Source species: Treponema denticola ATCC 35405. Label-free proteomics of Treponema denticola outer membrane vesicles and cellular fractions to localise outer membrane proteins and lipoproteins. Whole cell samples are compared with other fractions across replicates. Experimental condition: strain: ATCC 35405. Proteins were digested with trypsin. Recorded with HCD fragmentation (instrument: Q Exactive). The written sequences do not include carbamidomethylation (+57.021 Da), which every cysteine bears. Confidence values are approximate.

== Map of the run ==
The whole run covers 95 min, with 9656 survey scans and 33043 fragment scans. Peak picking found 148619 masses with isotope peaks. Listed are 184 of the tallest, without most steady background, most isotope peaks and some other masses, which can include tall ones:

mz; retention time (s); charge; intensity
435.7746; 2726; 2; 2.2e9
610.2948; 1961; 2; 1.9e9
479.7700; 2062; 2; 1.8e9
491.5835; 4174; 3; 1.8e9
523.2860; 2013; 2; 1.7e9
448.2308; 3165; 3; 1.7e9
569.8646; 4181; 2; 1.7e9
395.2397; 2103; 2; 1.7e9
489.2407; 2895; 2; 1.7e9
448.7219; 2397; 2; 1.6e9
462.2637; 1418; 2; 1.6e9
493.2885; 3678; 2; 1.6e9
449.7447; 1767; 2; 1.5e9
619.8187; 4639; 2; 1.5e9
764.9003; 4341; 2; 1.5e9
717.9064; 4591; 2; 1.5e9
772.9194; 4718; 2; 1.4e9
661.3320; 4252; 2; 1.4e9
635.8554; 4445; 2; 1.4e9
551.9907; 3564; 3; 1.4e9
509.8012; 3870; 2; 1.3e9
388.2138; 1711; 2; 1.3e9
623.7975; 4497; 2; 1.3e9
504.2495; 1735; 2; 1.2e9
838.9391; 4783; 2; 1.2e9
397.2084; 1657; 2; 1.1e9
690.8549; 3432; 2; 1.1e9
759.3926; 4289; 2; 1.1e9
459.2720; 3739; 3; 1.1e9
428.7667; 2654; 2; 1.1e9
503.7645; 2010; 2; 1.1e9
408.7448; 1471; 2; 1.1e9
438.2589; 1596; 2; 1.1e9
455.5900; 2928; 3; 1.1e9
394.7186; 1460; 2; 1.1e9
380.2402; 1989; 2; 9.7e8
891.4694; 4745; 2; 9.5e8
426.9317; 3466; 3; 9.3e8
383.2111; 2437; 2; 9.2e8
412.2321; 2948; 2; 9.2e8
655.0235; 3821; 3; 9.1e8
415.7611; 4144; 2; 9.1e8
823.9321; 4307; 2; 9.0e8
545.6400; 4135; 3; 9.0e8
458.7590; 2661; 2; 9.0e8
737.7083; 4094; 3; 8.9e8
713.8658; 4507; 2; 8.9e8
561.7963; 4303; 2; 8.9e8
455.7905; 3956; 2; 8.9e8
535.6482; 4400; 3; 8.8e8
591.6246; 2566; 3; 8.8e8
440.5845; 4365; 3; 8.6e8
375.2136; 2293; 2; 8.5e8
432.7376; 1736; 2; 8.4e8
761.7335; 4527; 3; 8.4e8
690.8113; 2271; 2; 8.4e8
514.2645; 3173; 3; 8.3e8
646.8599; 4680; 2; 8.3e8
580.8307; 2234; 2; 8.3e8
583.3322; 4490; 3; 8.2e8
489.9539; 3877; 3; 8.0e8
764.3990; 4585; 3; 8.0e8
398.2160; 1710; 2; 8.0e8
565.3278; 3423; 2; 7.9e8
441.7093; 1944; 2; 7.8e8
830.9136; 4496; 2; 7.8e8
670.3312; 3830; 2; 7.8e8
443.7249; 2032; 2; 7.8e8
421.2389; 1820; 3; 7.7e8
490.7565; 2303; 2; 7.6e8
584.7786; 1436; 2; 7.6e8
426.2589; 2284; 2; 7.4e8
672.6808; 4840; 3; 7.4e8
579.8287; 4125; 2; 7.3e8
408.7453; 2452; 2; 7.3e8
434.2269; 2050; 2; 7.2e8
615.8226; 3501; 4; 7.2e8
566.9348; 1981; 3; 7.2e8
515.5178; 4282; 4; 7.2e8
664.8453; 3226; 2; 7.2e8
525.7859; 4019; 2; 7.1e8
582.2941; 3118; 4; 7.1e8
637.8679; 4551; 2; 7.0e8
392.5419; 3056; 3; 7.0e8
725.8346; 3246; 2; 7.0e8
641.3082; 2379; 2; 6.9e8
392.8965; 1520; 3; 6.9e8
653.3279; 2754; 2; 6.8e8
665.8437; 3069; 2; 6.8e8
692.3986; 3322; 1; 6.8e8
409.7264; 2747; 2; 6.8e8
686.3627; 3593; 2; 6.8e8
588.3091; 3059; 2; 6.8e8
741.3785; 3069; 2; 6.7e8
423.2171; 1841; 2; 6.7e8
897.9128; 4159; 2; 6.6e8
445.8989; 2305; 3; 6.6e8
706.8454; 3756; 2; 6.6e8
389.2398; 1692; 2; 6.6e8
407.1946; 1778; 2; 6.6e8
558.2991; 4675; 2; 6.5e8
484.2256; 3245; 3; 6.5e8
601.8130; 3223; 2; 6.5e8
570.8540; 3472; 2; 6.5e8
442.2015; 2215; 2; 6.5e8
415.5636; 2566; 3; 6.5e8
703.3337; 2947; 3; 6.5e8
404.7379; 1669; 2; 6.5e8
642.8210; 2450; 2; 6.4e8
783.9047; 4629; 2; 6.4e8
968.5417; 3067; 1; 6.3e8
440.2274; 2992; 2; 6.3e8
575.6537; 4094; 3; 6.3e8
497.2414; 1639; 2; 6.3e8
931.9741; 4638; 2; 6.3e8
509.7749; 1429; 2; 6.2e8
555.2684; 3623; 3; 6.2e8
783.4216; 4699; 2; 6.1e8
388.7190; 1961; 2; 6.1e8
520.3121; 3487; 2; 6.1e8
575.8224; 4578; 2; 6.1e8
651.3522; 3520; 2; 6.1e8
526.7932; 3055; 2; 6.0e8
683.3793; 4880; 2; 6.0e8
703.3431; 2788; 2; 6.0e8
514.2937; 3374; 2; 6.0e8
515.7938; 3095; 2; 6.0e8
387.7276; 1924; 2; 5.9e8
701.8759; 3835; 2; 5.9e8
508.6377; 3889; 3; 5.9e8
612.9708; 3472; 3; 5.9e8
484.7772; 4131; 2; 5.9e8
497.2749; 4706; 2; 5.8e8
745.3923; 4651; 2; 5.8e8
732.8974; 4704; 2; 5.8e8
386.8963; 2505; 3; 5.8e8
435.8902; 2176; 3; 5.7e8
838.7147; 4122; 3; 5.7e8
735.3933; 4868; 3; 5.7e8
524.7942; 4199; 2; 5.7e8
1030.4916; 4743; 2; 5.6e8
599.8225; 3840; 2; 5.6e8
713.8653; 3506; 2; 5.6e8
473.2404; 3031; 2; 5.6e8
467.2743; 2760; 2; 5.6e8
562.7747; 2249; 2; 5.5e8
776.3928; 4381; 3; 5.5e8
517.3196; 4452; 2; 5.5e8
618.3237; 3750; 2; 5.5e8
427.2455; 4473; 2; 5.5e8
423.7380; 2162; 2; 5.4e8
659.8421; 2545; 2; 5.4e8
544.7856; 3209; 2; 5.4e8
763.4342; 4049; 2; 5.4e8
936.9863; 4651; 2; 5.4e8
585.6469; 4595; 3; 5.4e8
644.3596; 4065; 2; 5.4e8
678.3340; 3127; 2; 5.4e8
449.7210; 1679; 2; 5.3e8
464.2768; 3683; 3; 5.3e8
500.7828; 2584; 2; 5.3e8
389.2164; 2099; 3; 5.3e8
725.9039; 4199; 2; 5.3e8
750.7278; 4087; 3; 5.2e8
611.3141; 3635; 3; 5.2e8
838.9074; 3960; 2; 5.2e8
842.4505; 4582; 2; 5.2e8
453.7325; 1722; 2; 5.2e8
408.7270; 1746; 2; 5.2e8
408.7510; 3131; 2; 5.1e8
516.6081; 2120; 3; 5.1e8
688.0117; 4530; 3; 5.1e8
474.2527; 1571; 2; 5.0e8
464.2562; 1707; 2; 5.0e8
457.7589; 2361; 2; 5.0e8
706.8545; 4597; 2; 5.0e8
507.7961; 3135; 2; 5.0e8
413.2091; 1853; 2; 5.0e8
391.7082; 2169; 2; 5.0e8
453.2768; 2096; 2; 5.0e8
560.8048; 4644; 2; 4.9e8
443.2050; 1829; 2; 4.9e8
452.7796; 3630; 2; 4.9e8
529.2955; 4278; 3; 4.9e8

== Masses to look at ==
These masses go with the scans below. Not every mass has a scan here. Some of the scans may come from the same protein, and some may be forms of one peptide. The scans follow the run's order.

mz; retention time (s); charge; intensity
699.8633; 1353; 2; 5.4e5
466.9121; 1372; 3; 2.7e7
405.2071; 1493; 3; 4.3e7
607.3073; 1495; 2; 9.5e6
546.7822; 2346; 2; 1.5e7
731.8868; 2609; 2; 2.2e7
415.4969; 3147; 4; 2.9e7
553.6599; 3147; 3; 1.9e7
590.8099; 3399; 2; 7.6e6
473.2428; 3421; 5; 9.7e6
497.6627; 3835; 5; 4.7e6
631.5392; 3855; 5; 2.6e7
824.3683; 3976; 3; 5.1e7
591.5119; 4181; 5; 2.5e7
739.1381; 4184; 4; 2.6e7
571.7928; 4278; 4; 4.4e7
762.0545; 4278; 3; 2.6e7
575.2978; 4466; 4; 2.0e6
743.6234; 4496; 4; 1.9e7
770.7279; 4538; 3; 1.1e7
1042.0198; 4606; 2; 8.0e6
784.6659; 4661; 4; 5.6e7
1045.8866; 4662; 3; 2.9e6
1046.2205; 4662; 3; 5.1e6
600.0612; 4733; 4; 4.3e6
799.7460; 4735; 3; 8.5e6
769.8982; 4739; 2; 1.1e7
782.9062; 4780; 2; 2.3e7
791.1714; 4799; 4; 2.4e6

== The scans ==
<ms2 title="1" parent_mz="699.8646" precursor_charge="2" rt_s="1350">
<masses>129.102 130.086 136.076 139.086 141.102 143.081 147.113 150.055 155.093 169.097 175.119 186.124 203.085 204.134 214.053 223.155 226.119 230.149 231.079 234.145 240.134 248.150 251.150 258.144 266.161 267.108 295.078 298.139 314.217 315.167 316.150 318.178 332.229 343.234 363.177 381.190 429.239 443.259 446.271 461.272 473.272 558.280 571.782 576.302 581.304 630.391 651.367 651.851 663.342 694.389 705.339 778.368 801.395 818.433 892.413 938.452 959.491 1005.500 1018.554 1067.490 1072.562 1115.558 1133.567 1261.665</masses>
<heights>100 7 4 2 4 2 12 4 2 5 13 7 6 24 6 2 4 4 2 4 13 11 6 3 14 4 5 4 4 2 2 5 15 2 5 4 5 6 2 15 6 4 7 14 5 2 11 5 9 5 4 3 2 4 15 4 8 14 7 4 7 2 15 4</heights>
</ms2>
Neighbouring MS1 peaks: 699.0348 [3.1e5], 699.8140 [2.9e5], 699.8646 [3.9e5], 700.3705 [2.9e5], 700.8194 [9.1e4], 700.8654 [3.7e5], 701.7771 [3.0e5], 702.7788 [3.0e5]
Labelled peaks: y1 +K = 147.11, y2 +G = 204.13, y3 +K = 332.23, y4 +E = 461.27, y5 +D = 576.30, y6 +E = 705.34, y7 +I = 818.43, y10 +DSL = 1133.57, y11 +K = 1261.67, b2 +HK = 266.16, b3 +D = 381.19, b5 +SL = 581.30, b6 +I = 694.39, b8 +ED = 938.45, y1-H2O = 129.10, y1-NH3 = 130.09, y2-H2O = 186.12, y3-H2O = 314.22, y4-H2O = 443.26, y7-NH3 = 801.40, y10-H2O = 1115.56, b2-H2O = 248.15, b3-H2O = 363.18, internal DSL-H2O = 298.14, internal EKG = 315.17, internal DSL = 316.15
Proposed peptide: HKDSLIEDEKGK (0.99)
Source protein: 5'-nucleotidase family protein (TDE_2257, Q73KG1)
Looks chimeric with: KEHLNDSGSGSLR/2 at m/z 700.35, with y1 = 175.12, b2 = 258.14, y7 = 663.34, y8 = 778.37, y9 = 892.41, y10 = 1005.50

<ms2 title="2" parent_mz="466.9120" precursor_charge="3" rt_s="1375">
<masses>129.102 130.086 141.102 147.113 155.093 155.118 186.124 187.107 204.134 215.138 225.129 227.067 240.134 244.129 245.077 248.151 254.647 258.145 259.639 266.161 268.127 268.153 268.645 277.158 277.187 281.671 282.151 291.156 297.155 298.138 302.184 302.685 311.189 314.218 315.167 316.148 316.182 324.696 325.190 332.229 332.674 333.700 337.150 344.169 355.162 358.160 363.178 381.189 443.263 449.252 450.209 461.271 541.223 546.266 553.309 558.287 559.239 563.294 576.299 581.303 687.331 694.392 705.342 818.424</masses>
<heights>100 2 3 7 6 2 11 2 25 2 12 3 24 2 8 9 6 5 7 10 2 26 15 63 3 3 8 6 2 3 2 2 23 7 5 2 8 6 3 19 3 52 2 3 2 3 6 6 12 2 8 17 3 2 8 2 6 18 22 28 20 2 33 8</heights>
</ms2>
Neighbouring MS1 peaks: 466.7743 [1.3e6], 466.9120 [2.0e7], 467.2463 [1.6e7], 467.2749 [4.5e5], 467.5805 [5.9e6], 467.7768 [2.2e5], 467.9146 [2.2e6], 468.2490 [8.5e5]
The same neutral mass as scan 1, at another charge and at about the same time. Shared peaks include that scan's b6, y1, y2, y3, y4, y5, y6 and y7.
Labelled peaks: y1 +K = 147.11, y2 +G = 204.13, y3 +K = 332.23, y4 +E = 461.27, y5 +D = 576.30, y6 +E = 705.34, y7 +I = 818.42, b2 +HK = 266.16, b3 +D = 381.19, b5 +SL = 581.30, b5++ = 291.16, b6 +I = 694.39, y1-H2O = 129.10, y1-NH3 = 130.09, y2-H2O = 186.12, y2-NH3 = 187.11, y3-H2O = 314.22, y4-H2O = 443.26, y5-H2O = 558.29, y6-H2O = 687.33, y6-H2O++ = 344.17, b2-H2O = 248.15, b3-H2O = 363.18, b4-H2O = 450.21, b5-H2O = 563.29, b5-H2O++ = 282.15, a5 = 553.31, internal EKG-H2O = 297.16, internal DSL-H2O = 298.14, internal EKG = 315.17, internal DSL = 316.15, internal IED = 358.16
Proposed peptide: HKDSLIEDEKGK (0.99)
Source protein: 5'-nucleotidase family protein (TDE_2257, Q73KG1)

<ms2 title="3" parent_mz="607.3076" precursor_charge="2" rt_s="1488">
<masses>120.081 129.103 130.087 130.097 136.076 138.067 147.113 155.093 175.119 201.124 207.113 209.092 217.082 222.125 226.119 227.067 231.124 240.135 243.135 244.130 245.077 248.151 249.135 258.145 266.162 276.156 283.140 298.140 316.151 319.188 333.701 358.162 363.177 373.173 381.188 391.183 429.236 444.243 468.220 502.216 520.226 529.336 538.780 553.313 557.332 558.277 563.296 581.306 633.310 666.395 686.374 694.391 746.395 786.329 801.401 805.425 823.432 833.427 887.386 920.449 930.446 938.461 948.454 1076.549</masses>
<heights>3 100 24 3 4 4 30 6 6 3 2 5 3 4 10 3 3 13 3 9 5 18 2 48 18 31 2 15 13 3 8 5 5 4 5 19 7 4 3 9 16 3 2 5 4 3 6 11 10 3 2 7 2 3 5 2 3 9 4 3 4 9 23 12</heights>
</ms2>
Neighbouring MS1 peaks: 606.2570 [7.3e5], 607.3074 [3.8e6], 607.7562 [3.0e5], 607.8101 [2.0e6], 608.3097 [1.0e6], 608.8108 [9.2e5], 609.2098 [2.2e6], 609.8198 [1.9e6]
Compared with scan 2, this peptide measures about 185.11 Da lighter. The peaks in common include that scan's b2, b3, b5, b6 and y1. Moved by the same mass: that scan's y4 to 276.16 (y2 here), y5 to 391.18 (y3 here), y6 to 520.23 (y4 here), y7 to 633.31 (y5 here).
Labelled peaks: y1 +K = 147.11, y2 +E = 276.16, y3 +D = 391.18, y4 +E = 520.23, y5 +I = 633.31, y6 +L = 746.40, y7 +S = 833.43, y8 +D = 948.45, y9 +K = 1076.55, y9++ = 538.78, b2 +HK = 266.16, b3 +D = 381.19, b4 +S = 468.22, b5 +L = 581.31, b6 +I = 694.39, b7 +E = 823.43, b8 +D = 938.46, y1-H2O = 129.10, y1-NH3 = 130.09, y2-H2O = 258.15, y3-H2O = 373.17, y4-H2O = 502.22, y8-H2O = 930.45, b2-H2O = 248.15, b2-NH3 = 249.14, b3-H2O = 363.18, b5-H2O = 563.30, b7-H2O = 805.43, b8-H2O = 920.45, a5 = 553.31, a6 = 666.40, internal SL = 201.12, internal ED-CO = 217.08, internal ED-H2O = 227.07, internal IE = 243.14, internal KD = 244.13, internal ED = 245.08, internal DSL-H2O = 298.14, internal DSL = 316.15, internal IED = 358.16, internal DSLI = 429.24, internal KDSL = 444.24
Proposed peptide: HKDSLIEDEK (0.99)
Source protein: 5'-nucleotidase family protein (TDE_2257, Q73KG1)

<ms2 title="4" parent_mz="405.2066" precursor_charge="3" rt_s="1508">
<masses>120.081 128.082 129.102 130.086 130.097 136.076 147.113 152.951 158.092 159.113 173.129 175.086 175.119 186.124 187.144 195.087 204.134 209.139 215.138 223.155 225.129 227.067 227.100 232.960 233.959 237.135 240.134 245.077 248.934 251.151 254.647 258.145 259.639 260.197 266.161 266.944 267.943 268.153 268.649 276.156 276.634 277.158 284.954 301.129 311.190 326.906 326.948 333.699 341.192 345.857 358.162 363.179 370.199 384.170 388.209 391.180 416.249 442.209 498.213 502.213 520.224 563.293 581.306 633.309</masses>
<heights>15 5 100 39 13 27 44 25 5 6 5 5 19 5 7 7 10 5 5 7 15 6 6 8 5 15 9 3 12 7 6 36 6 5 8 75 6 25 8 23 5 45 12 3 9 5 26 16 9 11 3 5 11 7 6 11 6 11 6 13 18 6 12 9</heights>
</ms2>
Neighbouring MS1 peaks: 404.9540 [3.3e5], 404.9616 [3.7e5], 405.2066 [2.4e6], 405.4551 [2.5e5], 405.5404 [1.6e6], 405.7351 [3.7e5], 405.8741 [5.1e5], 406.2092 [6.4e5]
Same neutral mass as scan 3, at another charge and at about the same time. Shared peaks include that scan's b2, b5, y1, y2, y3, y4 and y5.
Labelled peaks: y1 +K = 147.11, y2 +E = 276.16, y3 +D = 391.18, y4 +E = 520.22, y5 +I = 633.31, b2 +HK = 266.16, b5 +DSL = 581.31, y1-H2O = 129.10, y1-NH3 = 130.09, y2-H2O = 258.15, y4-H2O = 502.21, b3-H2O = 363.18, b5-H2O = 563.29, internal IED = 358.16
Proposed peptide: HKDSLIEDEK (0.99)
Source protein: 5'-nucleotidase family protein (TDE_2257, Q73KG1)

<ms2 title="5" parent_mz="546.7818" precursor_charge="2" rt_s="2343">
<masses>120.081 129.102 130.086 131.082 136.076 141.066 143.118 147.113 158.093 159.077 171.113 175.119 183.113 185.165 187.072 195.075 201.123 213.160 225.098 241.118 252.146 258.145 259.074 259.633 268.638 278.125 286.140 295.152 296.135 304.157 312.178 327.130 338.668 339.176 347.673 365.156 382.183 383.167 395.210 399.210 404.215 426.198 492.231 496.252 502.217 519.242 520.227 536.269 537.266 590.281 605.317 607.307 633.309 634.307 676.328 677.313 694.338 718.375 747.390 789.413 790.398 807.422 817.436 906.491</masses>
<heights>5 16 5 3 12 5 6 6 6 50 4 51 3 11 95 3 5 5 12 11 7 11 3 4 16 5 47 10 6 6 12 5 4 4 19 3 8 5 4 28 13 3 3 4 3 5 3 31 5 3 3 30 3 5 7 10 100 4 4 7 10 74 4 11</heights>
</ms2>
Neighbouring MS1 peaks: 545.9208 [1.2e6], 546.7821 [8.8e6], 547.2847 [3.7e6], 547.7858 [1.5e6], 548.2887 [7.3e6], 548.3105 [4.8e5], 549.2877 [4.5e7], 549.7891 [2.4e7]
Labelled peaks: y1 +R = 175.12, y2 +H = 312.18, y3 +S = 399.21, y4 +H = 536.27, y5 +A = 607.31, y5++ = 304.16, y7 +LS = 807.42, y7++ = 404.22, y8 +V = 906.49, b2 +DA = 187.07, b3 +V = 286.14, y1-NH3 = 158.09, y2-NH3 = 295.15, y3-NH3 = 382.18, y4-NH3 = 519.24, y5-NH3 = 590.28, y6-NH3 = 677.31, y7-H2O = 789.41, y7-NH3 = 790.40, y7-H2O++ = 395.21, a2 = 159.08, a3 = 258.15, internal AV-CO = 143.12, internal AV = 171.11, internal LS-H2O = 183.11, internal VL-CO = 185.17, internal LS = 201.12, internal VL = 213.16, internal HS = 225.10, internal SAH-H2O = 278.13, internal SAH = 296.14, internal SAHS = 383.17
Proposed peptide: DAVLSAHSHR (0.99)
Source protein: 5'-nucleotidase family protein (TDE_2257, Q73KG1)

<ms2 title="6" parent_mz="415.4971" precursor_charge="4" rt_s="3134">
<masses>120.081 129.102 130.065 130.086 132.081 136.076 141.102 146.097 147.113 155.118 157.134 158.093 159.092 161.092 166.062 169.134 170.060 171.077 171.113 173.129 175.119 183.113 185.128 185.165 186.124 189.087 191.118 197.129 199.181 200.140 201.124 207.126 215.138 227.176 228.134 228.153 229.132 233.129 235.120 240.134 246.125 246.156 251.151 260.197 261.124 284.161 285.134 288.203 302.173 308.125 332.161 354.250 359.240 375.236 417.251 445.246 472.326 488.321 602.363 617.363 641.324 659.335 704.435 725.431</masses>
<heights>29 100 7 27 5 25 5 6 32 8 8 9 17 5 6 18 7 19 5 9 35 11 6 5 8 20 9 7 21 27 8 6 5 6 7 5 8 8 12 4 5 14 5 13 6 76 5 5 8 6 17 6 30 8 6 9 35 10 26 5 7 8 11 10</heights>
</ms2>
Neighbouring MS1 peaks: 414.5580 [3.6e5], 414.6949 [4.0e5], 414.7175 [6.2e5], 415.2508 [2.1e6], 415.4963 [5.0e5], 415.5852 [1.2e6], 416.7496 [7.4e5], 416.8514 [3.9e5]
Labelled peaks: y1 +K = 147.11, y2 +I = 260.20, y6 = 704.44, y1-H2O = 129.10, y1-NH3 = 130.09, Imm-Y = 136.08, Imm-W = 159.09
Proposed peptide: TGKPVSWAKPYAIIK (0.60); or anything else (0.40)
Source protein: 5'-nucleotidase family protein (TDE_2257, Q73KG1), if the peptide is right

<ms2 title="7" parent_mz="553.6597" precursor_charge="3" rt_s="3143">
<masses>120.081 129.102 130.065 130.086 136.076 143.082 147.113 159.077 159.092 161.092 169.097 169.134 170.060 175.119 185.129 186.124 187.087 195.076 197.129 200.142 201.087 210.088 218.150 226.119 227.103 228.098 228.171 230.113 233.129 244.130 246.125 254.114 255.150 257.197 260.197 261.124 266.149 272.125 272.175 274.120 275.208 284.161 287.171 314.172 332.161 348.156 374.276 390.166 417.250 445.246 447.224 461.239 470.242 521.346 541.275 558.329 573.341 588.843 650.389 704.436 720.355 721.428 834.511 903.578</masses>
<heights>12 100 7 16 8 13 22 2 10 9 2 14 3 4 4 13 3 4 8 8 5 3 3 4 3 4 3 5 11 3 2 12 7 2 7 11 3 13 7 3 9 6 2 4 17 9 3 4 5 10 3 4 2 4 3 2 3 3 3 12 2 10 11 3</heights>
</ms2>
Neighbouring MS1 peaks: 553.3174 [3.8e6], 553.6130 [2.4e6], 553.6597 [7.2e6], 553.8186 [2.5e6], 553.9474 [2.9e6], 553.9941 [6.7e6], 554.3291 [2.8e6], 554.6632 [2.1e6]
Labelled peaks: y1 +K = 147.11, y2 +I = 260.20, y6 = 704.44, y10++ = 588.84, b2 +TG = 159.08, b3 +K = 287.17, y1-H2O = 129.10, y1-NH3 = 130.09, Imm-Y = 136.08, Imm-W = 159.09
Proposed peptide: TGKPVSWAKPYAIIK (0.99)
Source protein: 5'-nucleotidase family protein (TDE_2257, Q73KG1)

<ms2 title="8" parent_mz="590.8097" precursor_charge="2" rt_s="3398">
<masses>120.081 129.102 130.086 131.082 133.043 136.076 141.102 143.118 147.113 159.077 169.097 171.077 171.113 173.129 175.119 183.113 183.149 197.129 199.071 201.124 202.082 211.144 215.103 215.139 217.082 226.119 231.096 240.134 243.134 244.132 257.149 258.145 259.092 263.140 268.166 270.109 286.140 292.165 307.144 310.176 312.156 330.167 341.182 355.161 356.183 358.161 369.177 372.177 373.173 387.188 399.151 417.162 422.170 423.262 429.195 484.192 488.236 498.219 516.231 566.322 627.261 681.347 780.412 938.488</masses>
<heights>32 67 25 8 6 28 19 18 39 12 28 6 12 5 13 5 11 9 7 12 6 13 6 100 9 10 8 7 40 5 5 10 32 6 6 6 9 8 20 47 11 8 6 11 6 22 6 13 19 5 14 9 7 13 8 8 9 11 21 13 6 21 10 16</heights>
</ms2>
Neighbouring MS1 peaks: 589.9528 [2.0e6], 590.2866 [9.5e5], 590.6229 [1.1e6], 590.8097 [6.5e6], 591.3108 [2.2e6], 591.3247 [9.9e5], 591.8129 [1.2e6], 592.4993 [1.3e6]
Labelled peaks: y1 +K = 147.11, y2 +Y = 310.18, y3 +I = 423.26, y4 +E[Methyl] = 566.32, y5 +D = 681.35, y5++ = 341.18, y6 +V = 780.41, y8 +SA = 938.49, b2 +IE = 243.13, b3 +S = 330.17, y1-H2O = 129.10, y1-NH3 = 130.09, y2-H2O = 292.17, b3-H2O = 312.16, a2 = 215.14, internal SAV-H2O = 240.13, internal SAV = 258.15, internal AVD = 286.14, internal VDE[Methyl] = 358.16, internal DE[Methyl]I = 372.18, internal SAVD = 373.17, internal ESAV = 387.19, Imm-Y = 136.08
Proposed peptide: IESAVDE[Methyl]IYK (0.90)
Source protein: 5'-nucleotidase family protein (TDE_2257, Q73KG1)

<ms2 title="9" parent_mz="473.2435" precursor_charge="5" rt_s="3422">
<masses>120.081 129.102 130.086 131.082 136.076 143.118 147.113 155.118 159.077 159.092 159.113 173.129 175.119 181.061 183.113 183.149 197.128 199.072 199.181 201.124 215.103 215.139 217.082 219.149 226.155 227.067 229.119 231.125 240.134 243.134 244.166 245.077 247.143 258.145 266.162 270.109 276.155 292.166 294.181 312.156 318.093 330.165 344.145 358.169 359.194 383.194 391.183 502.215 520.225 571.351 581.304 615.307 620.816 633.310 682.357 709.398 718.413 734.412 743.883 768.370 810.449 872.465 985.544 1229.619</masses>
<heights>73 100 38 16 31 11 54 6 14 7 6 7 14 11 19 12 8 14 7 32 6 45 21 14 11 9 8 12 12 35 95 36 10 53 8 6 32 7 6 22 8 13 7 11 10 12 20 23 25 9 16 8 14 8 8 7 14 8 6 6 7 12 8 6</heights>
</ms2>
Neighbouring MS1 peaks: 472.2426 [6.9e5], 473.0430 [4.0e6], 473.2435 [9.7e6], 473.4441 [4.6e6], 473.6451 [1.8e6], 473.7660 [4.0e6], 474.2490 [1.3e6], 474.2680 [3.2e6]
Labelled peaks: y1 +K = 147.11, y2 +E = 276.16, y3 +D = 391.18, y4 +E = 520.23, y5 +I = 633.31, b2 +IE = 243.13, b3 +S = 330.17, y1-H2O = 129.10, y1-NH3 = 130.09, y2-H2O = 258.15, y4-H2O = 502.22, y12-H2O++ = 743.88, b3-H2O = 312.16, b4-H2O = 383.19, a2 = 215.14, internal VDE = 344.15, Imm-Y = 136.08
Proposed peptide: IESAVDEIYKHKDSLIEDEK isolated at M+1 (0.90)
Source protein: 5'-nucleotidase family protein (TDE_2257, Q73KG1)

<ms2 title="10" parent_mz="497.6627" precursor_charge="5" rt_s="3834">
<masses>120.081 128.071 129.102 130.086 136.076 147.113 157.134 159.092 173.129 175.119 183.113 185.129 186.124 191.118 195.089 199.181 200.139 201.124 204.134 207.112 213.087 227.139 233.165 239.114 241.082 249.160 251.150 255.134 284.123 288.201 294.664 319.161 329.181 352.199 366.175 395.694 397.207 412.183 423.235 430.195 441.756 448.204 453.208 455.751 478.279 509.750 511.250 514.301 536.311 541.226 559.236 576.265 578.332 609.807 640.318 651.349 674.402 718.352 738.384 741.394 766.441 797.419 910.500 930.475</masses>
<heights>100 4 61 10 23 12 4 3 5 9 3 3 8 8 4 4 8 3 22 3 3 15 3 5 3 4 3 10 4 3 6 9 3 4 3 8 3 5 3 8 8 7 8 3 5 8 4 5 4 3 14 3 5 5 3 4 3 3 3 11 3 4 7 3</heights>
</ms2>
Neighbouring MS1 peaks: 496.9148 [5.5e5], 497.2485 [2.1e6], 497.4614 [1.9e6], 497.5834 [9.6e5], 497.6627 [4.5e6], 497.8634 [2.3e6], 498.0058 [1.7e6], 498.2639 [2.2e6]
Labelled peaks: y1 +K = 147.11, y2 +G = 204.13, y3 +D = 319.16, y4 +E = 448.20, y5 +Q = 576.27, b2 +AK = 200.14, b3 +E = 329.18, b5 +GK = 514.30, b8 +PDA = 797.42, b9 +I = 910.50, b9++ = 455.75, y1-H2O = 129.10, y1-NH3 = 130.09, y2-H2O = 186.12, y4-H2O = 430.20, y5-NH3 = 559.24, b2-NH3 = 183.11, internal AI-CO = 157.13, internal AI = 185.13, internal PD = 213.09, internal TH = 239.11, internal HI = 251.15, internal PDA = 284.12, internal LTH = 352.20, internal HID = 366.18, internal PDAI = 397.21, internal ALTH = 423.24, internal HIDS = 453.21, Imm-F = 120.08
Proposed peptide: AKEGKPDAIIALTHIDSFQEDGK isolated at M+1 (0.90)
Source protein: 5'-nucleotidase family protein (TDE_2257, Q73KG1)

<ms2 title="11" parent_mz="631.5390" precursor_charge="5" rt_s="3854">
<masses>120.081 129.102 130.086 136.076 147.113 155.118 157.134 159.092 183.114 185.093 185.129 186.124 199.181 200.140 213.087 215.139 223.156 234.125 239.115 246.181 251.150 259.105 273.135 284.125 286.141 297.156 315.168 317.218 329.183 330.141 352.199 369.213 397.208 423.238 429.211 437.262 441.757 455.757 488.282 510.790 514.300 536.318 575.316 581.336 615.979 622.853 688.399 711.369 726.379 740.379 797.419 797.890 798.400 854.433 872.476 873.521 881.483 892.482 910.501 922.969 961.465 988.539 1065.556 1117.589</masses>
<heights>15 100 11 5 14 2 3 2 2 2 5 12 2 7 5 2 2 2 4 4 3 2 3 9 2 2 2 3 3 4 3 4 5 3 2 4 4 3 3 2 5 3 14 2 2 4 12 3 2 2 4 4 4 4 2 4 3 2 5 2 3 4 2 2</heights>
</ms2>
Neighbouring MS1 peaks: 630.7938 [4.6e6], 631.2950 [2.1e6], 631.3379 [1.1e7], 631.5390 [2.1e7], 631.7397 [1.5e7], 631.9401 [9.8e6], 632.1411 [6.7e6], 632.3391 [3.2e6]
Labelled peaks: y1 +K = 147.11, y2 +V = 246.18, y3 +A = 317.22, y5 +GN = 488.28, y6 +S = 575.32, y7 +I = 688.40, y9 +GK = 873.52, y9++ = 437.26, y10 +D = 988.54, y11 +E = 1117.59, y14++ +SFQ = 740.38, y15++ +D = 797.89, y16++ +I = 854.43, y17++ +H = 922.97, y20++ +ALT = 1065.56, b2 +AK = 200.14, b3 +E = 329.18, b5 +GK = 514.30, b7 +PD = 726.38, b8 +A = 797.42, b9 +I = 910.50, b9++ = 455.76, y1-H2O = 129.10, y1-NH3 = 130.09, b2-NH3 = 183.11, b4-NH3++ = 185.09, b9-H2O = 892.48, b17-NH3++ = 872.48, internal SGN = 259.11, internal PDA = 284.13, internal KEG-H2O = 297.16, internal KEG = 315.17, internal SGNA = 330.14, internal LTH = 352.20, internal PDAI = 397.21, internal ALTH = 423.24, Imm-F = 120.08
Proposed peptide: AKEGKPDAIIALTHIDSFQEDGKISGNAVK isolated at M+1 (0.99)
Source protein: 5'-nucleotidase family protein (TDE_2257, Q73KG1)

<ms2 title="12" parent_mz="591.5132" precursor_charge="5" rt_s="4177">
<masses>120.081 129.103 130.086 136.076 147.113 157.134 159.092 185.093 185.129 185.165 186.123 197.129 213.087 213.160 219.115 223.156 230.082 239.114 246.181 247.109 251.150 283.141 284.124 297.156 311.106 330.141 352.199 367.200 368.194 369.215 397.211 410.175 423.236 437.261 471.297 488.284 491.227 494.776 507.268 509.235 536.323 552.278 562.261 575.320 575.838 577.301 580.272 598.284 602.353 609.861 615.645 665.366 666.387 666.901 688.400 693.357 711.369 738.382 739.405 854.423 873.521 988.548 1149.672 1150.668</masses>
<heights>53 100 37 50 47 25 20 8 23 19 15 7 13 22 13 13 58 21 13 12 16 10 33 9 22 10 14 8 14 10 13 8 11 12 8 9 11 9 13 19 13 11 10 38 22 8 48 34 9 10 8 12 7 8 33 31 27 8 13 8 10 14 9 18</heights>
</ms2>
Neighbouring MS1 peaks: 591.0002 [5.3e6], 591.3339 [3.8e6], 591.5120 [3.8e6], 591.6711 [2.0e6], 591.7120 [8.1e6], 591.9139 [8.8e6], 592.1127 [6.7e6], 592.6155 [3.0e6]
Labelled peaks: y1 +K = 147.11, y2 +V = 246.18, y5 +GNA = 488.28, y6 +S = 575.32, y7 +I = 688.40, y9 +GK = 873.52, y9++ = 437.26, y10 +D = 988.55, y10++ = 494.78, y17+++ = 615.65, b6 = 598.28, b7 +I = 711.37, y1-H2O = 129.10, y1-NH3 = 130.09, b3-H2O = 297.16, b5-H2O = 509.24, b6-H2O = 580.27, b7-H2O = 693.36, internal PDA = 284.12, internal SGNA = 330.14, internal LTH = 352.20, internal PDAI = 397.21, internal ALTH = 423.24, Imm-F = 120.08
Proposed peptide: EGKPDAIIALTHIDSFQEDGKISGNAVK (0.90)
Source protein: 5'-nucleotidase family protein (TDE_2257, Q73KG1)

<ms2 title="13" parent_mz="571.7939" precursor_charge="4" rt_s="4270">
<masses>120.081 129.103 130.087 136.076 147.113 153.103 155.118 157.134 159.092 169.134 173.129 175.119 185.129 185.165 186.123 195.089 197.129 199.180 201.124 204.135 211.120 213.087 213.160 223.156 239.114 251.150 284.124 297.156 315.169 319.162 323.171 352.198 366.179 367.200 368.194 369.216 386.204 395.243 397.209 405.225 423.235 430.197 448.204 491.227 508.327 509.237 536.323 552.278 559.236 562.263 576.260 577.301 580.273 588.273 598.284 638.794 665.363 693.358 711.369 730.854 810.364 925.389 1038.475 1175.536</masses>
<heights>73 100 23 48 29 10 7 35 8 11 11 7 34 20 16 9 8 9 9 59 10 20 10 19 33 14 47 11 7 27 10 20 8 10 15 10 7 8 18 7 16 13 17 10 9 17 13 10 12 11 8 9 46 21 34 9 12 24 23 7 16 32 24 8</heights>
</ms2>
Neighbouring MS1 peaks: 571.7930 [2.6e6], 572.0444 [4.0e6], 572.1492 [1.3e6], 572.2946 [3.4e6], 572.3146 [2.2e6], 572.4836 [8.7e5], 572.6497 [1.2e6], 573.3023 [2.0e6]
Compared with scan 12, the neutral mass is about 669.38 Da lighter. Shared peaks include that scan's b6, b7 and y1. Shifted by that mass: that scan's y9 to 204.14 (y2 here), y10 to 319.16 (y3 here).
Labelled peaks: y1 +K = 147.11, y2 +G = 204.14, y3 +D = 319.16, y4 +E = 448.20, y5 +Q = 576.26, y7 +SF = 810.36, y8 +D = 925.39, y9 +I = 1038.48, y10 +H = 1175.54, y10++ = 588.27, y11++ +T = 638.79, y13++ +AL = 730.85, b3 +EGK = 315.17, b6 +PDA = 598.28, b7 +I = 711.37, y1-H2O = 129.10, y1-NH3 = 130.09, y2-H2O = 186.12, y4-H2O = 430.20, y5-NH3 = 559.24, b3-H2O = 297.16, b5-H2O = 509.24, b6-H2O = 580.27, b7-H2O = 693.36, internal AI-CO = 157.13, internal AI = 185.13, internal TH-CO = 211.12, internal PD = 213.09, internal HI-CO = 223.16, internal TH = 239.11, internal HI = 251.15, internal PDA = 284.12, internal LTH = 352.20, internal HID = 366.18, internal PDAI = 397.21, internal ALTH = 423.24, Imm-F = 120.08
Proposed peptide: EGKPDAIIALTHIDSFQEDGK (0.99)
Source protein: 5'-nucleotidase family protein (TDE_2257, Q73KG1)

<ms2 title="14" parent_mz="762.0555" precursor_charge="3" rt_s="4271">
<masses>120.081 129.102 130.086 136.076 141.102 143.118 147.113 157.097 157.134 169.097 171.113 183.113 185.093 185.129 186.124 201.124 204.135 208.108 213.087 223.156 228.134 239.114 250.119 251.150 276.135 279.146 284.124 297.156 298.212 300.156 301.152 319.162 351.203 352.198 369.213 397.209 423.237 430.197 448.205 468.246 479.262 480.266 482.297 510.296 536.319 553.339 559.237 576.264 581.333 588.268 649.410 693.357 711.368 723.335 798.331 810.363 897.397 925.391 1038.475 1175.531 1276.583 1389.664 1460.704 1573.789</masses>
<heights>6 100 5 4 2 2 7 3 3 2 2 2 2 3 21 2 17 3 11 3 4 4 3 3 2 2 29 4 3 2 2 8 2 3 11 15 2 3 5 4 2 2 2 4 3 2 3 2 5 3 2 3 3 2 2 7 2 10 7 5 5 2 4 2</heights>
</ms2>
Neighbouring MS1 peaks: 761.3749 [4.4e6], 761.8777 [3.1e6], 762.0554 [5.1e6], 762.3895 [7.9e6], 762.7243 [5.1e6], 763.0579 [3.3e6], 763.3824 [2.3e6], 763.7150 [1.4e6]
Same neutral mass as scan 13, at another charge and at about the same time. The peaks in common include scan 13's y3, y4, y5, y7, y8, y9, y10 and y10++.
Labelled peaks: y1 +K = 147.11, y2 +G = 204.14, y3 +D = 319.16, y4 +E = 448.21, y5 +Q = 576.26, y6 +F = 723.34, y7 +S = 810.36, y8 +D = 925.39, y9 +I = 1038.48, y10 +H = 1175.53, y10++ = 588.27, y11 +T = 1276.58, y12 +L = 1389.66, y13 +A = 1460.70, y14 +I = 1573.79, b7 = 711.37, y1-H2O = 129.10, y1-NH3 = 130.09, y2-H2O = 186.12, y3-H2O = 301.15, y4-H2O = 430.20, y5-NH3 = 559.24, b3-H2O = 297.16, b7-H2O = 693.36, internal PDA = 284.12, internal AII = 298.21, internal DAI = 300.16, internal LTH = 352.20, internal PDAI = 397.21, internal ALTH = 423.24, internal PDAII = 510.30, internal PDAIIA = 581.33, Imm-F = 120.08
Proposed peptide: EGKPDAIIALTHIDSFQEDGK (0.99)
Source protein: 5'-nucleotidase family protein (TDE_2257, Q73KG1)

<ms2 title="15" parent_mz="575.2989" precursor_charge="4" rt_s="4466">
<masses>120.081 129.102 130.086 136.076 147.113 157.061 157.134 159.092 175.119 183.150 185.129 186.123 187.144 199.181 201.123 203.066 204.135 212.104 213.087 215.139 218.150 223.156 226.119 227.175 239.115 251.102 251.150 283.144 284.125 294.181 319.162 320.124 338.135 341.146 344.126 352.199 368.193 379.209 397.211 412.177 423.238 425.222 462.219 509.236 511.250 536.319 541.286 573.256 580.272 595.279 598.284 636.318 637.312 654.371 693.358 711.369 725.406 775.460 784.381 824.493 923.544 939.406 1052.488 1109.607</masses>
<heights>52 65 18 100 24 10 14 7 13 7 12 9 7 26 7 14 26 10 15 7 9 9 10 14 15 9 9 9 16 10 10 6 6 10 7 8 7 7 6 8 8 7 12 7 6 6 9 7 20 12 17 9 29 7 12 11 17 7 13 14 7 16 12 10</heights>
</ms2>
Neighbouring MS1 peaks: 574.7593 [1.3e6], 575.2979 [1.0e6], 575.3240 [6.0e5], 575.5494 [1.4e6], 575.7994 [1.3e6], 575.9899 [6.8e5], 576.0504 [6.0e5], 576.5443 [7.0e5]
Labelled peaks: y1 +K = 147.11, y2 +G = 204.14, y3 +D = 319.16, y4 +E[Methyl] = 462.22, y8 = 939.41, y9 +I = 1052.49, y10++ +H = 595.28, b6 = 598.28, b7 +I = 711.37, y1-H2O = 129.10, y1-NH3 = 130.09, y2-H2O = 186.12, y5-NH3 = 573.26, b5-H2O = 509.24, b6-H2O = 580.27, b7-H2O = 693.36, internal PDA = 284.13, internal LTH = 352.20, internal PDAI = 397.21, internal ALTH = 423.24, Imm-F = 120.08
Proposed peptide: EGKPDAIIALTHIDSFQE[Methyl]DGK (0.40); or anything else (0.60)
Source protein: 5'-nucleotidase family protein (TDE_2257, Q73KG1), if the peptide is right

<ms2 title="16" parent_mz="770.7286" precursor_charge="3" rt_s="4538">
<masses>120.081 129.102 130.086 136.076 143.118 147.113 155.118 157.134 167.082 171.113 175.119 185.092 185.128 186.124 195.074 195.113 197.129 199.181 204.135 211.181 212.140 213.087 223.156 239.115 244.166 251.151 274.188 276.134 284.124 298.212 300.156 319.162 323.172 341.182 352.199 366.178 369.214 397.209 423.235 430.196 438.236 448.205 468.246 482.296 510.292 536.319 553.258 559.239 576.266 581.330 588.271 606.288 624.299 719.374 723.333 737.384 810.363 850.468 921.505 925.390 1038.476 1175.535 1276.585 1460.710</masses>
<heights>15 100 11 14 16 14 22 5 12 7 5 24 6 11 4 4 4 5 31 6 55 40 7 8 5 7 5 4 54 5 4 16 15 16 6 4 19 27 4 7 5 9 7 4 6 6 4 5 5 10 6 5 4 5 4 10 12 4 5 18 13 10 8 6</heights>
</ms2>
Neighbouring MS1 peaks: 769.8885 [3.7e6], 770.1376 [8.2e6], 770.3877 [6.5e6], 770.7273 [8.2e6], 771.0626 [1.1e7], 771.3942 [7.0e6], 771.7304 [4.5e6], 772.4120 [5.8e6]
Against scan 13, the neutral mass is about 26.02 Da heavier. Shared peaks include scan 13's y3, y4, y5, y7, y8, y9, y10 and y10++. Shifted by that mass: scan 13's b3 to 341.18, b6 to 624.30, b7 to 737.38.
Labelled peaks: y1 +K = 147.11, y2 +G = 204.14, y3 +D = 319.16, y4 +E = 448.21, y5 +Q = 576.27, y6 +F = 723.33, y7 +S = 810.36, y8 +D = 925.39, y9 +I = 1038.48, y10 +H = 1175.54, y10++ = 588.27, y11 +T = 1276.59, y13 +AL = 1460.71, b2 +[Delta:H(2)C(2)]-EG = 213.09, b3 +K = 341.18, b4 +P = 438.24, b5 +D = 553.26, b6 +A = 624.30, b7 +I = 737.38, b8 +I = 850.47, b9 +A = 921.51, y1-H2O = 129.10, y1-NH3 = 130.09, y2-H2O = 186.12, y4-H2O = 430.20, y5-NH3 = 559.24, b2-H2O = 195.07, b3-H2O = 323.17, b6-H2O = 606.29, b7-H2O = 719.37, a2 = 185.09, internal AI-CO = 157.13, internal AI = 185.13, internal HI-CO = 223.16, internal TH = 239.12, internal HI = 251.15, internal FQ = 276.13, internal PDA = 284.12, internal AII = 298.21, internal DAI = 300.16, internal LTH = 352.20, internal HID = 366.18, internal PDAI = 397.21, internal ALTH = 423.24, internal PDAII = 510.29, internal PDAIIA = 581.33, Imm-F = 120.08
Proposed peptide: [Delta:H(2)C(2)]-EGKPDAIIALTHIDSFQEDGK (0.90)
Source protein: 5'-nucleotidase family protein (TDE_2257, Q73KG1)

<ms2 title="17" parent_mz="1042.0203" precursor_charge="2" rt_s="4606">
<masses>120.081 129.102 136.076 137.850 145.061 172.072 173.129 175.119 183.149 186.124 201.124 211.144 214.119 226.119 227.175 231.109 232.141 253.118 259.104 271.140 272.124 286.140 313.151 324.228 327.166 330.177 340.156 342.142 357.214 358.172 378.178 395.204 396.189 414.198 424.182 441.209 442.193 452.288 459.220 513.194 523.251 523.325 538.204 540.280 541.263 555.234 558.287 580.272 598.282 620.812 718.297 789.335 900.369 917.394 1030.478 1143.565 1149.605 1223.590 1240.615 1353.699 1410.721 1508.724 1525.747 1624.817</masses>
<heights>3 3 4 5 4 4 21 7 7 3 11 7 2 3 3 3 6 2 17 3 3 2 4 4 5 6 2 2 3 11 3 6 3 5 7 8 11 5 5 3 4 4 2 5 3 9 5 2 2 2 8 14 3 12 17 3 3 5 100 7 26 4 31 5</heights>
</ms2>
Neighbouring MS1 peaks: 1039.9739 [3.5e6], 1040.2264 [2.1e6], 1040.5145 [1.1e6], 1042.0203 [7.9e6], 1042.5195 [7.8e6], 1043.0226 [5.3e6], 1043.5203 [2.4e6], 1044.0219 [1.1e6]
Labelled peaks: y1 +R = 175.12, y2 +G = 232.14, y3 +Y = 395.20, y4 +C = 555.23, y5 +Y = 718.30, y6 +A = 789.34, y7 +Q = 917.39, y8 +L = 1030.48, y9 +I = 1143.57, y10 +P = 1240.62, y10++ = 620.81, y11 +I = 1353.70, y12 +G = 1410.72, y13 +N[Deamidated] = 1525.75, y14 +V = 1624.82, b2 +TV = 201.12, b5 +SGN = 459.22, b6 +V = 558.29, y3-NH3 = 378.18, y4-NH3 = 538.20, y7-NH3 = 900.37, y10-NH3 = 1223.59, y13-NH3 = 1508.72, b4-H2O = 327.17, b5-H2O = 441.21, b5-NH3 = 442.19, b6-H2O = 540.28, b6-NH3 = 541.26, a2 = 173.13, internal SG = 145.06, internal GN = 172.07, internal IP-CO = 183.15, internal NV-CO = 186.12, internal IP = 211.14, internal NV = 214.12, internal IL = 227.18, internal SGN = 259.10, internal GNV = 271.14, internal VN[Deamidated]G = 272.12, internal N[Deamidated]GI = 286.14, internal IPI = 324.23, internal VSGN = 358.17, internal PILQ = 452.29, internal PILQA = 523.33, Imm-Y = 136.08
Proposed peptide: TVSGNVN[Deamidated]GIPILQAYCYGR (0.99)
Source protein: 5'-nucleotidase family protein (TDE_2257, Q73KG1)

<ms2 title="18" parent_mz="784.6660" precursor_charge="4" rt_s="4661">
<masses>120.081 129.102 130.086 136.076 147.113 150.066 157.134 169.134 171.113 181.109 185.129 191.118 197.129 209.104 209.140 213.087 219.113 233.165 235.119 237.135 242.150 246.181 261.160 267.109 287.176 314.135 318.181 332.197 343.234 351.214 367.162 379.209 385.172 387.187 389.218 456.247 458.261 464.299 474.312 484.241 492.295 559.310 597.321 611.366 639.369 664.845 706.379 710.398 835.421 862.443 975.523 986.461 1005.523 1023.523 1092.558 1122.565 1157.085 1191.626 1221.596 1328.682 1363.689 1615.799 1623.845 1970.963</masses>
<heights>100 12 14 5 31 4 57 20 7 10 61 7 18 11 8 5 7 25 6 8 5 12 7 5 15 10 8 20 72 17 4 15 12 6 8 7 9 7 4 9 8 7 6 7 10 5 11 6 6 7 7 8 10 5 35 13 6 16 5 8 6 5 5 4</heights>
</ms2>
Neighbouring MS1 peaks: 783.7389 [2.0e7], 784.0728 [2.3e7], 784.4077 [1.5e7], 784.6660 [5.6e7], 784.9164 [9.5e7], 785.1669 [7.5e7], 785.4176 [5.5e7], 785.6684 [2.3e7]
Labelled peaks: y1 +K = 147.11, y2 +V = 246.18, y3 +P = 343.23, y4 +D = 458.26, y5 +T = 559.31, y6 +F = 706.38, y7 +E = 835.42, y9 +GL = 1005.52, y10 +S = 1092.56, y11 +V = 1191.63, y12 +H = 1328.68, y12++ = 664.85, y15 +SAE = 1615.80, y22++ = 1157.09, b2 +IA = 185.13, b3 +F = 332.20, b14++ = 710.40, y1-H2O = 129.10, y1-NH3 = 130.09, a2 = 157.13, internal PV-CO = 169.13, internal IG = 171.11, internal AH-CO = 181.11, internal AF-CO = 191.12, internal PV = 197.13, internal AH = 209.10, internal HV-CO = 209.14, internal PD = 213.09, internal AF = 219.11, internal FI-CO = 233.17, internal HP = 235.12, internal HV = 237.14, internal GLA = 242.15, internal FI = 261.16, internal EH = 267.11, internal PDT = 314.14, internal FIG = 318.18, internal GLAH = 379.21, internal PDTA = 385.17, internal DTAV = 387.19, internal AFIG = 389.22, internal PDTAV = 484.24, internal PDTAVL = 597.32, Imm-F = 120.08
Proposed peptide: IAFIGLAHPDTAVLTSAEHVSGLEFTDPVK (0.99)
Source protein: 5'-nucleotidase family protein (TDE_2257, Q73KG1)

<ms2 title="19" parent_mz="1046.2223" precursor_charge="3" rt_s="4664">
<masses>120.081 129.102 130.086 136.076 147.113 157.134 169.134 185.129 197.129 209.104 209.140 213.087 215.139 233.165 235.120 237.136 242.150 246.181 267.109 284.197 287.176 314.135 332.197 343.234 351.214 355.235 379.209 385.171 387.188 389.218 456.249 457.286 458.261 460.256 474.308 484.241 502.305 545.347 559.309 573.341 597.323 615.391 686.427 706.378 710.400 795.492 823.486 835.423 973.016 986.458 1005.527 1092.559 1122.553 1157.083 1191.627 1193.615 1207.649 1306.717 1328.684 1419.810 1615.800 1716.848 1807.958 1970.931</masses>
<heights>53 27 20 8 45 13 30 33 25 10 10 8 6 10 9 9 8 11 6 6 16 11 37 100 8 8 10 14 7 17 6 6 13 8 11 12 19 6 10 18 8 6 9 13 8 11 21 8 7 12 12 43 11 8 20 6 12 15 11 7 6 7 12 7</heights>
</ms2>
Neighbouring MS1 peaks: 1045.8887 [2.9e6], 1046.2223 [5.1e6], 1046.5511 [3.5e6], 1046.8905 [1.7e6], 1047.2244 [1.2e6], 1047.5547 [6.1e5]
Labelled peaks: y1 +K = 147.11, y2 +V = 246.18, y3 +P = 343.23, y4 +D = 458.26, y5 +T = 559.31, y6 +F = 706.38, y7 +E = 835.42, y9 +GL = 1005.53, y10 +S = 1092.56, y11 +V = 1191.63, y12 +H = 1328.68, y15 +SAE = 1615.80, y16 +T = 1716.85, y22++ = 1157.08, b2 +IA = 185.13, b3 +F = 332.20, b5 +IG = 502.31, b6 +L = 615.39, b7 +A = 686.43, b8 +H = 823.49, b12 = 1207.65, b13 +V = 1306.72, b14 +L = 1419.81, b14++ = 710.40, b18 = 1807.96, b19++ +H = 973.02, y1-H2O = 129.10, y1-NH3 = 130.09, a2 = 157.13, a5 = 474.31, a8 = 795.49, internal PV-CO = 169.13, internal PV = 197.13, internal AH = 209.10, internal HV-CO = 209.14, internal PD = 213.09, internal LT = 215.14, internal HP = 235.12, internal HV = 237.14, internal GLA = 242.15, internal EH = 267.11, internal IGL = 284.20, internal PDT = 314.14, internal IGLA = 355.24, internal GLAH = 379.21, internal PDTA = 385.17, internal DTAV = 387.19, internal AFIG = 389.22, internal PDTAV = 484.24, internal PDTAVL = 597.32, Imm-F = 120.08
Proposed peptide: IAFIGLAHPDTAVLTSAEHVSGLEFTDPVK isolated at M+1 (0.99)
Source protein: 5'-nucleotidase family protein (TDE_2257, Q73KG1)

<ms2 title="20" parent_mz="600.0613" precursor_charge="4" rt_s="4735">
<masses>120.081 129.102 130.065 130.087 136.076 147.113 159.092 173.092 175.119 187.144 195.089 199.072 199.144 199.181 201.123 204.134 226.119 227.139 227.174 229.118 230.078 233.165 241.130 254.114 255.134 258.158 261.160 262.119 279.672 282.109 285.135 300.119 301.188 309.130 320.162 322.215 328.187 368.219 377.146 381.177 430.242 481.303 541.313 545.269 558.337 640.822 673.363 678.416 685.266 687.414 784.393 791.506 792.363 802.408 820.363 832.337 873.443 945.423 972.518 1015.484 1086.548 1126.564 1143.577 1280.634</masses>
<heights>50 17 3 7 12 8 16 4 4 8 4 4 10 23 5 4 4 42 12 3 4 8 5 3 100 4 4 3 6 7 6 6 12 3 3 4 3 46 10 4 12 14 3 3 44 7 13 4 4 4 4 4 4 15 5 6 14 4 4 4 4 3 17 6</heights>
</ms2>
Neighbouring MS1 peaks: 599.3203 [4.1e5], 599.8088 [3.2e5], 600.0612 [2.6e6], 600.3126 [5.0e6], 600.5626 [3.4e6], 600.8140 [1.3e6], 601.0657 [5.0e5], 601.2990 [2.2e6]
Labelled peaks: y1 +K = 147.11, y2 +G = 204.13, y3 +P = 301.19, y5 +TR = 558.34, y5++ = 279.67, y6 +D = 673.36, y7 +E = 802.41, y8 +A = 873.44, y9 +V = 972.52, y10 +N = 1086.55, y11 +G = 1143.58, y12 +H = 1280.63, y12++ = 640.82, b2 +[Delta:H(2)C(2)]-ID = 255.13, b3 +I = 368.22, b4 +L = 481.30, y1-H2O = 129.10, y1-NH3 = 130.09, y5-NH3 = 541.31, y7-H2O = 784.39, a2 = 227.14, internal HG = 195.09, internal IL-CO = 199.18, internal DI-CO = 201.12, internal IL = 227.17, internal DI = 229.12, internal ND = 230.08, internal LF-CO = 233.17, internal TR = 258.16, internal LF = 261.16, internal FN = 262.12, internal FH = 285.14, internal HGN = 309.13, internal FND = 377.15, Imm-F = 120.08
Proposed peptide: [Delta:H(2)C(2)]-IDILLFNDFHGNVAEDTRPGK (0.90)
Source protein: 5'-nucleotidase family protein (TDE_2257, Q73KG1)

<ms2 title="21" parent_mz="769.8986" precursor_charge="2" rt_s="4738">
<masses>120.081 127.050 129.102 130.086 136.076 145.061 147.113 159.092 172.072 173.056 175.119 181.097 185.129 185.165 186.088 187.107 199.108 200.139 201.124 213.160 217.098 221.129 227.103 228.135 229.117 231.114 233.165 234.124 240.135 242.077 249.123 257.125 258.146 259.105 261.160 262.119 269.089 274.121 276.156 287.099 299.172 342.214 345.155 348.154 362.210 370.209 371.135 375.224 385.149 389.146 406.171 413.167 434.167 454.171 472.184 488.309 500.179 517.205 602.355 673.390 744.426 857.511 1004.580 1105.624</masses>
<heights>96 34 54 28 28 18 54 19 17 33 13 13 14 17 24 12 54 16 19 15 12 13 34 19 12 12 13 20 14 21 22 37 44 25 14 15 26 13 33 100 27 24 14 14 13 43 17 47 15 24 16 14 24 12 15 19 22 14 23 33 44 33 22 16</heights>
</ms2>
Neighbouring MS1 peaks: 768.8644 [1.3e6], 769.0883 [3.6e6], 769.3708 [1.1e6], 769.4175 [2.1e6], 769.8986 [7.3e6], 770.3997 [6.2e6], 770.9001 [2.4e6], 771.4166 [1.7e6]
Labelled peaks: y1 +K = 147.11, y2 +E = 276.16, y3 +V = 375.22, y4 +I = 488.31, y5 +N = 602.36, y6 +A = 673.39, y7 +A = 744.43, y8 +L = 857.51, y9 +F = 1004.58, y10 +T = 1105.62, b2 +DG = 173.06, b3 +N = 287.10, b4 +F = 434.17, y1-H2O = 129.10, y1-NH3 = 130.09, y2-H2O = 258.15, b3-H2O = 269.09, b5-H2O = 517.21, a2 = 145.06, a3 = 259.11, a4 = 406.17, internal GN = 172.07, internal LA = 185.13, internal IV-CO = 185.17, internal AN = 186.09, internal NI-CO = 200.14, internal VE-CO = 201.12, internal IV = 213.16, internal FT-CO = 221.13, internal NI = 228.14, internal VE = 229.12, internal FT-H2O = 231.11, internal FL-CO = 233.17, internal NF-CO = 234.12, internal FT = 249.12, internal AAN = 257.13, internal FL = 261.16, internal NF = 262.12, internal ANI = 299.17, internal TFL = 362.21, internal LAAN = 370.21, Imm-F = 120.08
Proposed peptide: DGNFTFLAANIVEK (0.99)
Source protein: 5'-nucleotidase family protein (TDE_2257, Q73KG1)

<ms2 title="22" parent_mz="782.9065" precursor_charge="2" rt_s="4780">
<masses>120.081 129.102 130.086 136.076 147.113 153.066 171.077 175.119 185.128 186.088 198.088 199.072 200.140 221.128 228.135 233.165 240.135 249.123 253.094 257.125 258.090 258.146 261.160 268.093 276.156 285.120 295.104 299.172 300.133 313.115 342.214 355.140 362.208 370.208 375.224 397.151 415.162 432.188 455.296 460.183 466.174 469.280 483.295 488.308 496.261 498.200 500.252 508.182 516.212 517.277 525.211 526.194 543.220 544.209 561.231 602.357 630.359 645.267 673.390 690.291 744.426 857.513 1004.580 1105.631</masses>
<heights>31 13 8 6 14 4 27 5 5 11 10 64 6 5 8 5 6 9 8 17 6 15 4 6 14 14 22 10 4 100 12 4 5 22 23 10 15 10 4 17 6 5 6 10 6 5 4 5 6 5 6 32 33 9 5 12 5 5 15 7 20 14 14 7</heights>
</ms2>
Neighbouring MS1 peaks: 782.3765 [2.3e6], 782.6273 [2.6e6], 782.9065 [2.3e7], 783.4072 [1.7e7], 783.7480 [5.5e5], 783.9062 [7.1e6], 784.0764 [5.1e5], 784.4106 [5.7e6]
Relative to scan 21, this peptide measures about 26.02 Da heavier. Shared peaks include that scan's y3, y4, y5, y6, y7, y8, y9 and y10. Moved by the same mass: that scan's b2 to 199.07, b3 to 313.12, b4 to 460.18.
Labelled peaks: y1 +K = 147.11, y2 +E = 276.16, y3 +V = 375.22, y4 +I = 488.31, y5 +N = 602.36, y6 +A = 673.39, y7 +A = 744.43, y8 +L = 857.51, y9 +F = 1004.58, y10 +T = 1105.63, b2 +[Delta:H(2)C(2)]-DG = 199.07, b3 +N = 313.12, b4 +F = 460.18, b5 +T = 561.23, y1-H2O = 129.10, y1-NH3 = 130.09, y2-H2O = 258.15, b3-H2O = 295.10, b5-H2O = 543.22, b5-NH3 = 544.21, b6-H2O = 690.29, a2 = 171.08, a3 = 285.12, a4 = 432.19, internal LA = 185.13, internal AN = 186.09, internal NI-CO = 200.14, internal FT-CO = 221.13, internal NI = 228.14, internal FL-CO = 233.17, internal FT = 249.12, internal AAN = 257.13, internal FL = 261.16, internal ANI = 299.17, internal TFL = 362.21, internal LAAN = 370.21, Imm-F = 120.08
Proposed peptide: [Delta:H(2)C(2)]-DGNFTFLAANIVEK (0.90)
Source protein: 5'-nucleotidase family protein (TDE_2257, Q73KG1)

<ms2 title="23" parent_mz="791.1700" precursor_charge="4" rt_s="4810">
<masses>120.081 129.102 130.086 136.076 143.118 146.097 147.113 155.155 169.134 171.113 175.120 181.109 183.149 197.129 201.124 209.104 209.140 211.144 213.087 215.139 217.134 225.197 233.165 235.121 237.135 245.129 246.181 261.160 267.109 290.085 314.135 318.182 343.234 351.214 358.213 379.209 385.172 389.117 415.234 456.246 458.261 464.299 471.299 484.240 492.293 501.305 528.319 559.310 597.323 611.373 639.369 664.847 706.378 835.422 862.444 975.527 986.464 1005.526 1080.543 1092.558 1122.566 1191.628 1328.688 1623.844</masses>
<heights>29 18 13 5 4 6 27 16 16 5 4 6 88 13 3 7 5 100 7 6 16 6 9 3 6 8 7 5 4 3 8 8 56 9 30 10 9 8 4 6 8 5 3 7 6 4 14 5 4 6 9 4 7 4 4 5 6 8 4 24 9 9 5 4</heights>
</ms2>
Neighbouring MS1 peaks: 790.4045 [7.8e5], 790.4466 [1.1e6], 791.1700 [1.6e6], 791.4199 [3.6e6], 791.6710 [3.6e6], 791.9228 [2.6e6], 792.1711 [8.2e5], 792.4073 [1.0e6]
Relative to scan 18, this peptide measures about 26.02 Da heavier. Recurring here: scan 18's y5, y6, y7, y9, y10, y11, y12 and y12++. Shifted by that mass: that scan's b2 to 211.14, b3 to 358.21.
Labelled peaks: y1 +K = 147.11, y2 +V = 246.18, y3 +P = 343.23, y4 +D = 458.26, y5 +T = 559.31, y6 +F = 706.38, y7 +E = 835.42, y9 +GL = 1005.53, y10 +S = 1092.56, y11 +V = 1191.63, y12 +H = 1328.69, y12++ = 664.85, b2 +[Delta:H(2)C(2)]-IA = 211.14, b3 +F = 358.21, b4 +I = 471.30, b5 +G = 528.32, y1-H2O = 129.10, y1-NH3 = 130.09, a2 = 183.15, internal IG-CO = 143.12, internal PV-CO = 169.13, internal IG = 171.11, internal AH-CO = 181.11, internal PV = 197.13, internal AH = 209.10, internal HV-CO = 209.14, internal PD = 213.09, internal LT = 215.14, internal FI-CO = 233.17, internal HP = 235.12, internal HV = 237.14, internal FI = 261.16, internal EH = 267.11, internal PDT = 314.14, internal FIG = 318.18, internal GLAH = 379.21, internal PDTA = 385.17, internal PDTAV = 484.24, internal PDTAVL = 597.32, Imm-F = 120.08
Proposed peptide: [Delta:H(2)C(2)]-IAFIGLAHPDTAVLTSAEHVSGLEFTDPVK (0.90)
Source protein: 5'-nucleotidase family protein (TDE_2257, Q73KG1)

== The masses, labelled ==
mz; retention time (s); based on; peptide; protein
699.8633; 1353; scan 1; HKDSLIEDEKGK; 5'-nucleotidase family protein (Q73KG1)
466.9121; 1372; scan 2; HKDSLIEDEKGK; 5'-nucleotidase family protein (Q73KG1)
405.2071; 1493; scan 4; HKDSLIEDEK; 5'-nucleotidase family protein (Q73KG1)
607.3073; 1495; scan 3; HKDSLIEDEK; 5'-nucleotidase family protein (Q73KG1)
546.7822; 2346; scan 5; DAVLSAHSHR; 5'-nucleotidase family protein (Q73KG1)
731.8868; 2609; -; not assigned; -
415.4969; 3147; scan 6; TGKPVSWAKPYAIIK (uncertain); 5'-nucleotidase family protein (Q73KG1), if the peptide is right
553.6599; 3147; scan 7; TGKPVSWAKPYAIIK; 5'-nucleotidase family protein (Q73KG1)
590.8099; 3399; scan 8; IESAVDE[Methyl]IYK; 5'-nucleotidase family protein (Q73KG1)
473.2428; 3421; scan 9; IESAVDEIYKHKDSLIEDEK isolated at M+1; 5'-nucleotidase family protein (Q73KG1)
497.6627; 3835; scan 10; AKEGKPDAIIALTHIDSFQEDGK isolated at M+1; 5'-nucleotidase family protein (Q73KG1)
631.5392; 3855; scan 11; AKEGKPDAIIALTHIDSFQEDGKISGNAVK isolated at M+1; 5'-nucleotidase family protein (Q73KG1)
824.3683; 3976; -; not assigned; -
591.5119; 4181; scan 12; EGKPDAIIALTHIDSFQEDGKISGNAVK; 5'-nucleotidase family protein (Q73KG1)
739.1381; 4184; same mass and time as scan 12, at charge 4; EGKPDAIIALTHIDSFQEDGKISGNAVK; 5'-nucleotidase family protein (Q73KG1)
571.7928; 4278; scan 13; EGKPDAIIALTHIDSFQEDGK; 5'-nucleotidase family protein (Q73KG1)
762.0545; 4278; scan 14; EGKPDAIIALTHIDSFQEDGK; 5'-nucleotidase family protein (Q73KG1)
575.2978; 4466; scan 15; EGKPDAIIALTHIDSFQE[Methyl]DGK (only a guess); 5'-nucleotidase family protein (Q73KG1), if the peptide is right
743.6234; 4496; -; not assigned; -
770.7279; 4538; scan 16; [Delta:H(2)C(2)]-EGKPDAIIALTHIDSFQEDGK; 5'-nucleotidase family protein (Q73KG1)
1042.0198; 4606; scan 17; TVSGNVN[Deamidated]GIPILQAYCYGR; 5'-nucleotidase family protein (Q73KG1)
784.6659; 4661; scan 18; IAFIGLAHPDTAVLTSAEHVSGLEFTDPVK; 5'-nucleotidase family protein (Q73KG1)
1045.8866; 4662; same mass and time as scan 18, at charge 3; IAFIGLAHPDTAVLTSAEHVSGLEFTDPVK; 5'-nucleotidase family protein (Q73KG1)
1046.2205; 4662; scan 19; IAFIGLAHPDTAVLTSAEHVSGLEFTDPVK isolated at M+1; 5'-nucleotidase family protein (Q73KG1)
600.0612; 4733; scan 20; [Delta:H(2)C(2)]-IDILLFNDFHGNVAEDTRPGK; 5'-nucleotidase family protein (Q73KG1)
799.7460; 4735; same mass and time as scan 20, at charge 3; [Delta:H(2)C(2)]-IDILLFNDFHGNVAEDTRPGK; 5'-nucleotidase family protein (Q73KG1)
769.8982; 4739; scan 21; DGNFTFLAANIVEK; 5'-nucleotidase family protein (Q73KG1)
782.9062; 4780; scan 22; [Delta:H(2)C(2)]-DGNFTFLAANIVEK; 5'-nucleotidase family protein (Q73KG1)
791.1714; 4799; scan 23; [Delta:H(2)C(2)]-IAFIGLAHPDTAVLTSAEHVSGLEFTDPVK; 5'-nucleotidase family protein (Q73KG1)

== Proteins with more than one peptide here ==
- Scans 1, 2, 3, 4, 5, 7, 8, 9, 10, 11, 12, 13, 14, 16, 17, 18, 19, 20, 21, 22 and 23: 14 peptides of 5'-nucleotidase family protein (TDE_2257, Q73KG1). These scans cover residues 49-69, 147-160, 162-176, 182-211, 225-254, 262-290 and 308-329 of its 533 residues. Scans 6 and 15 may belong here too.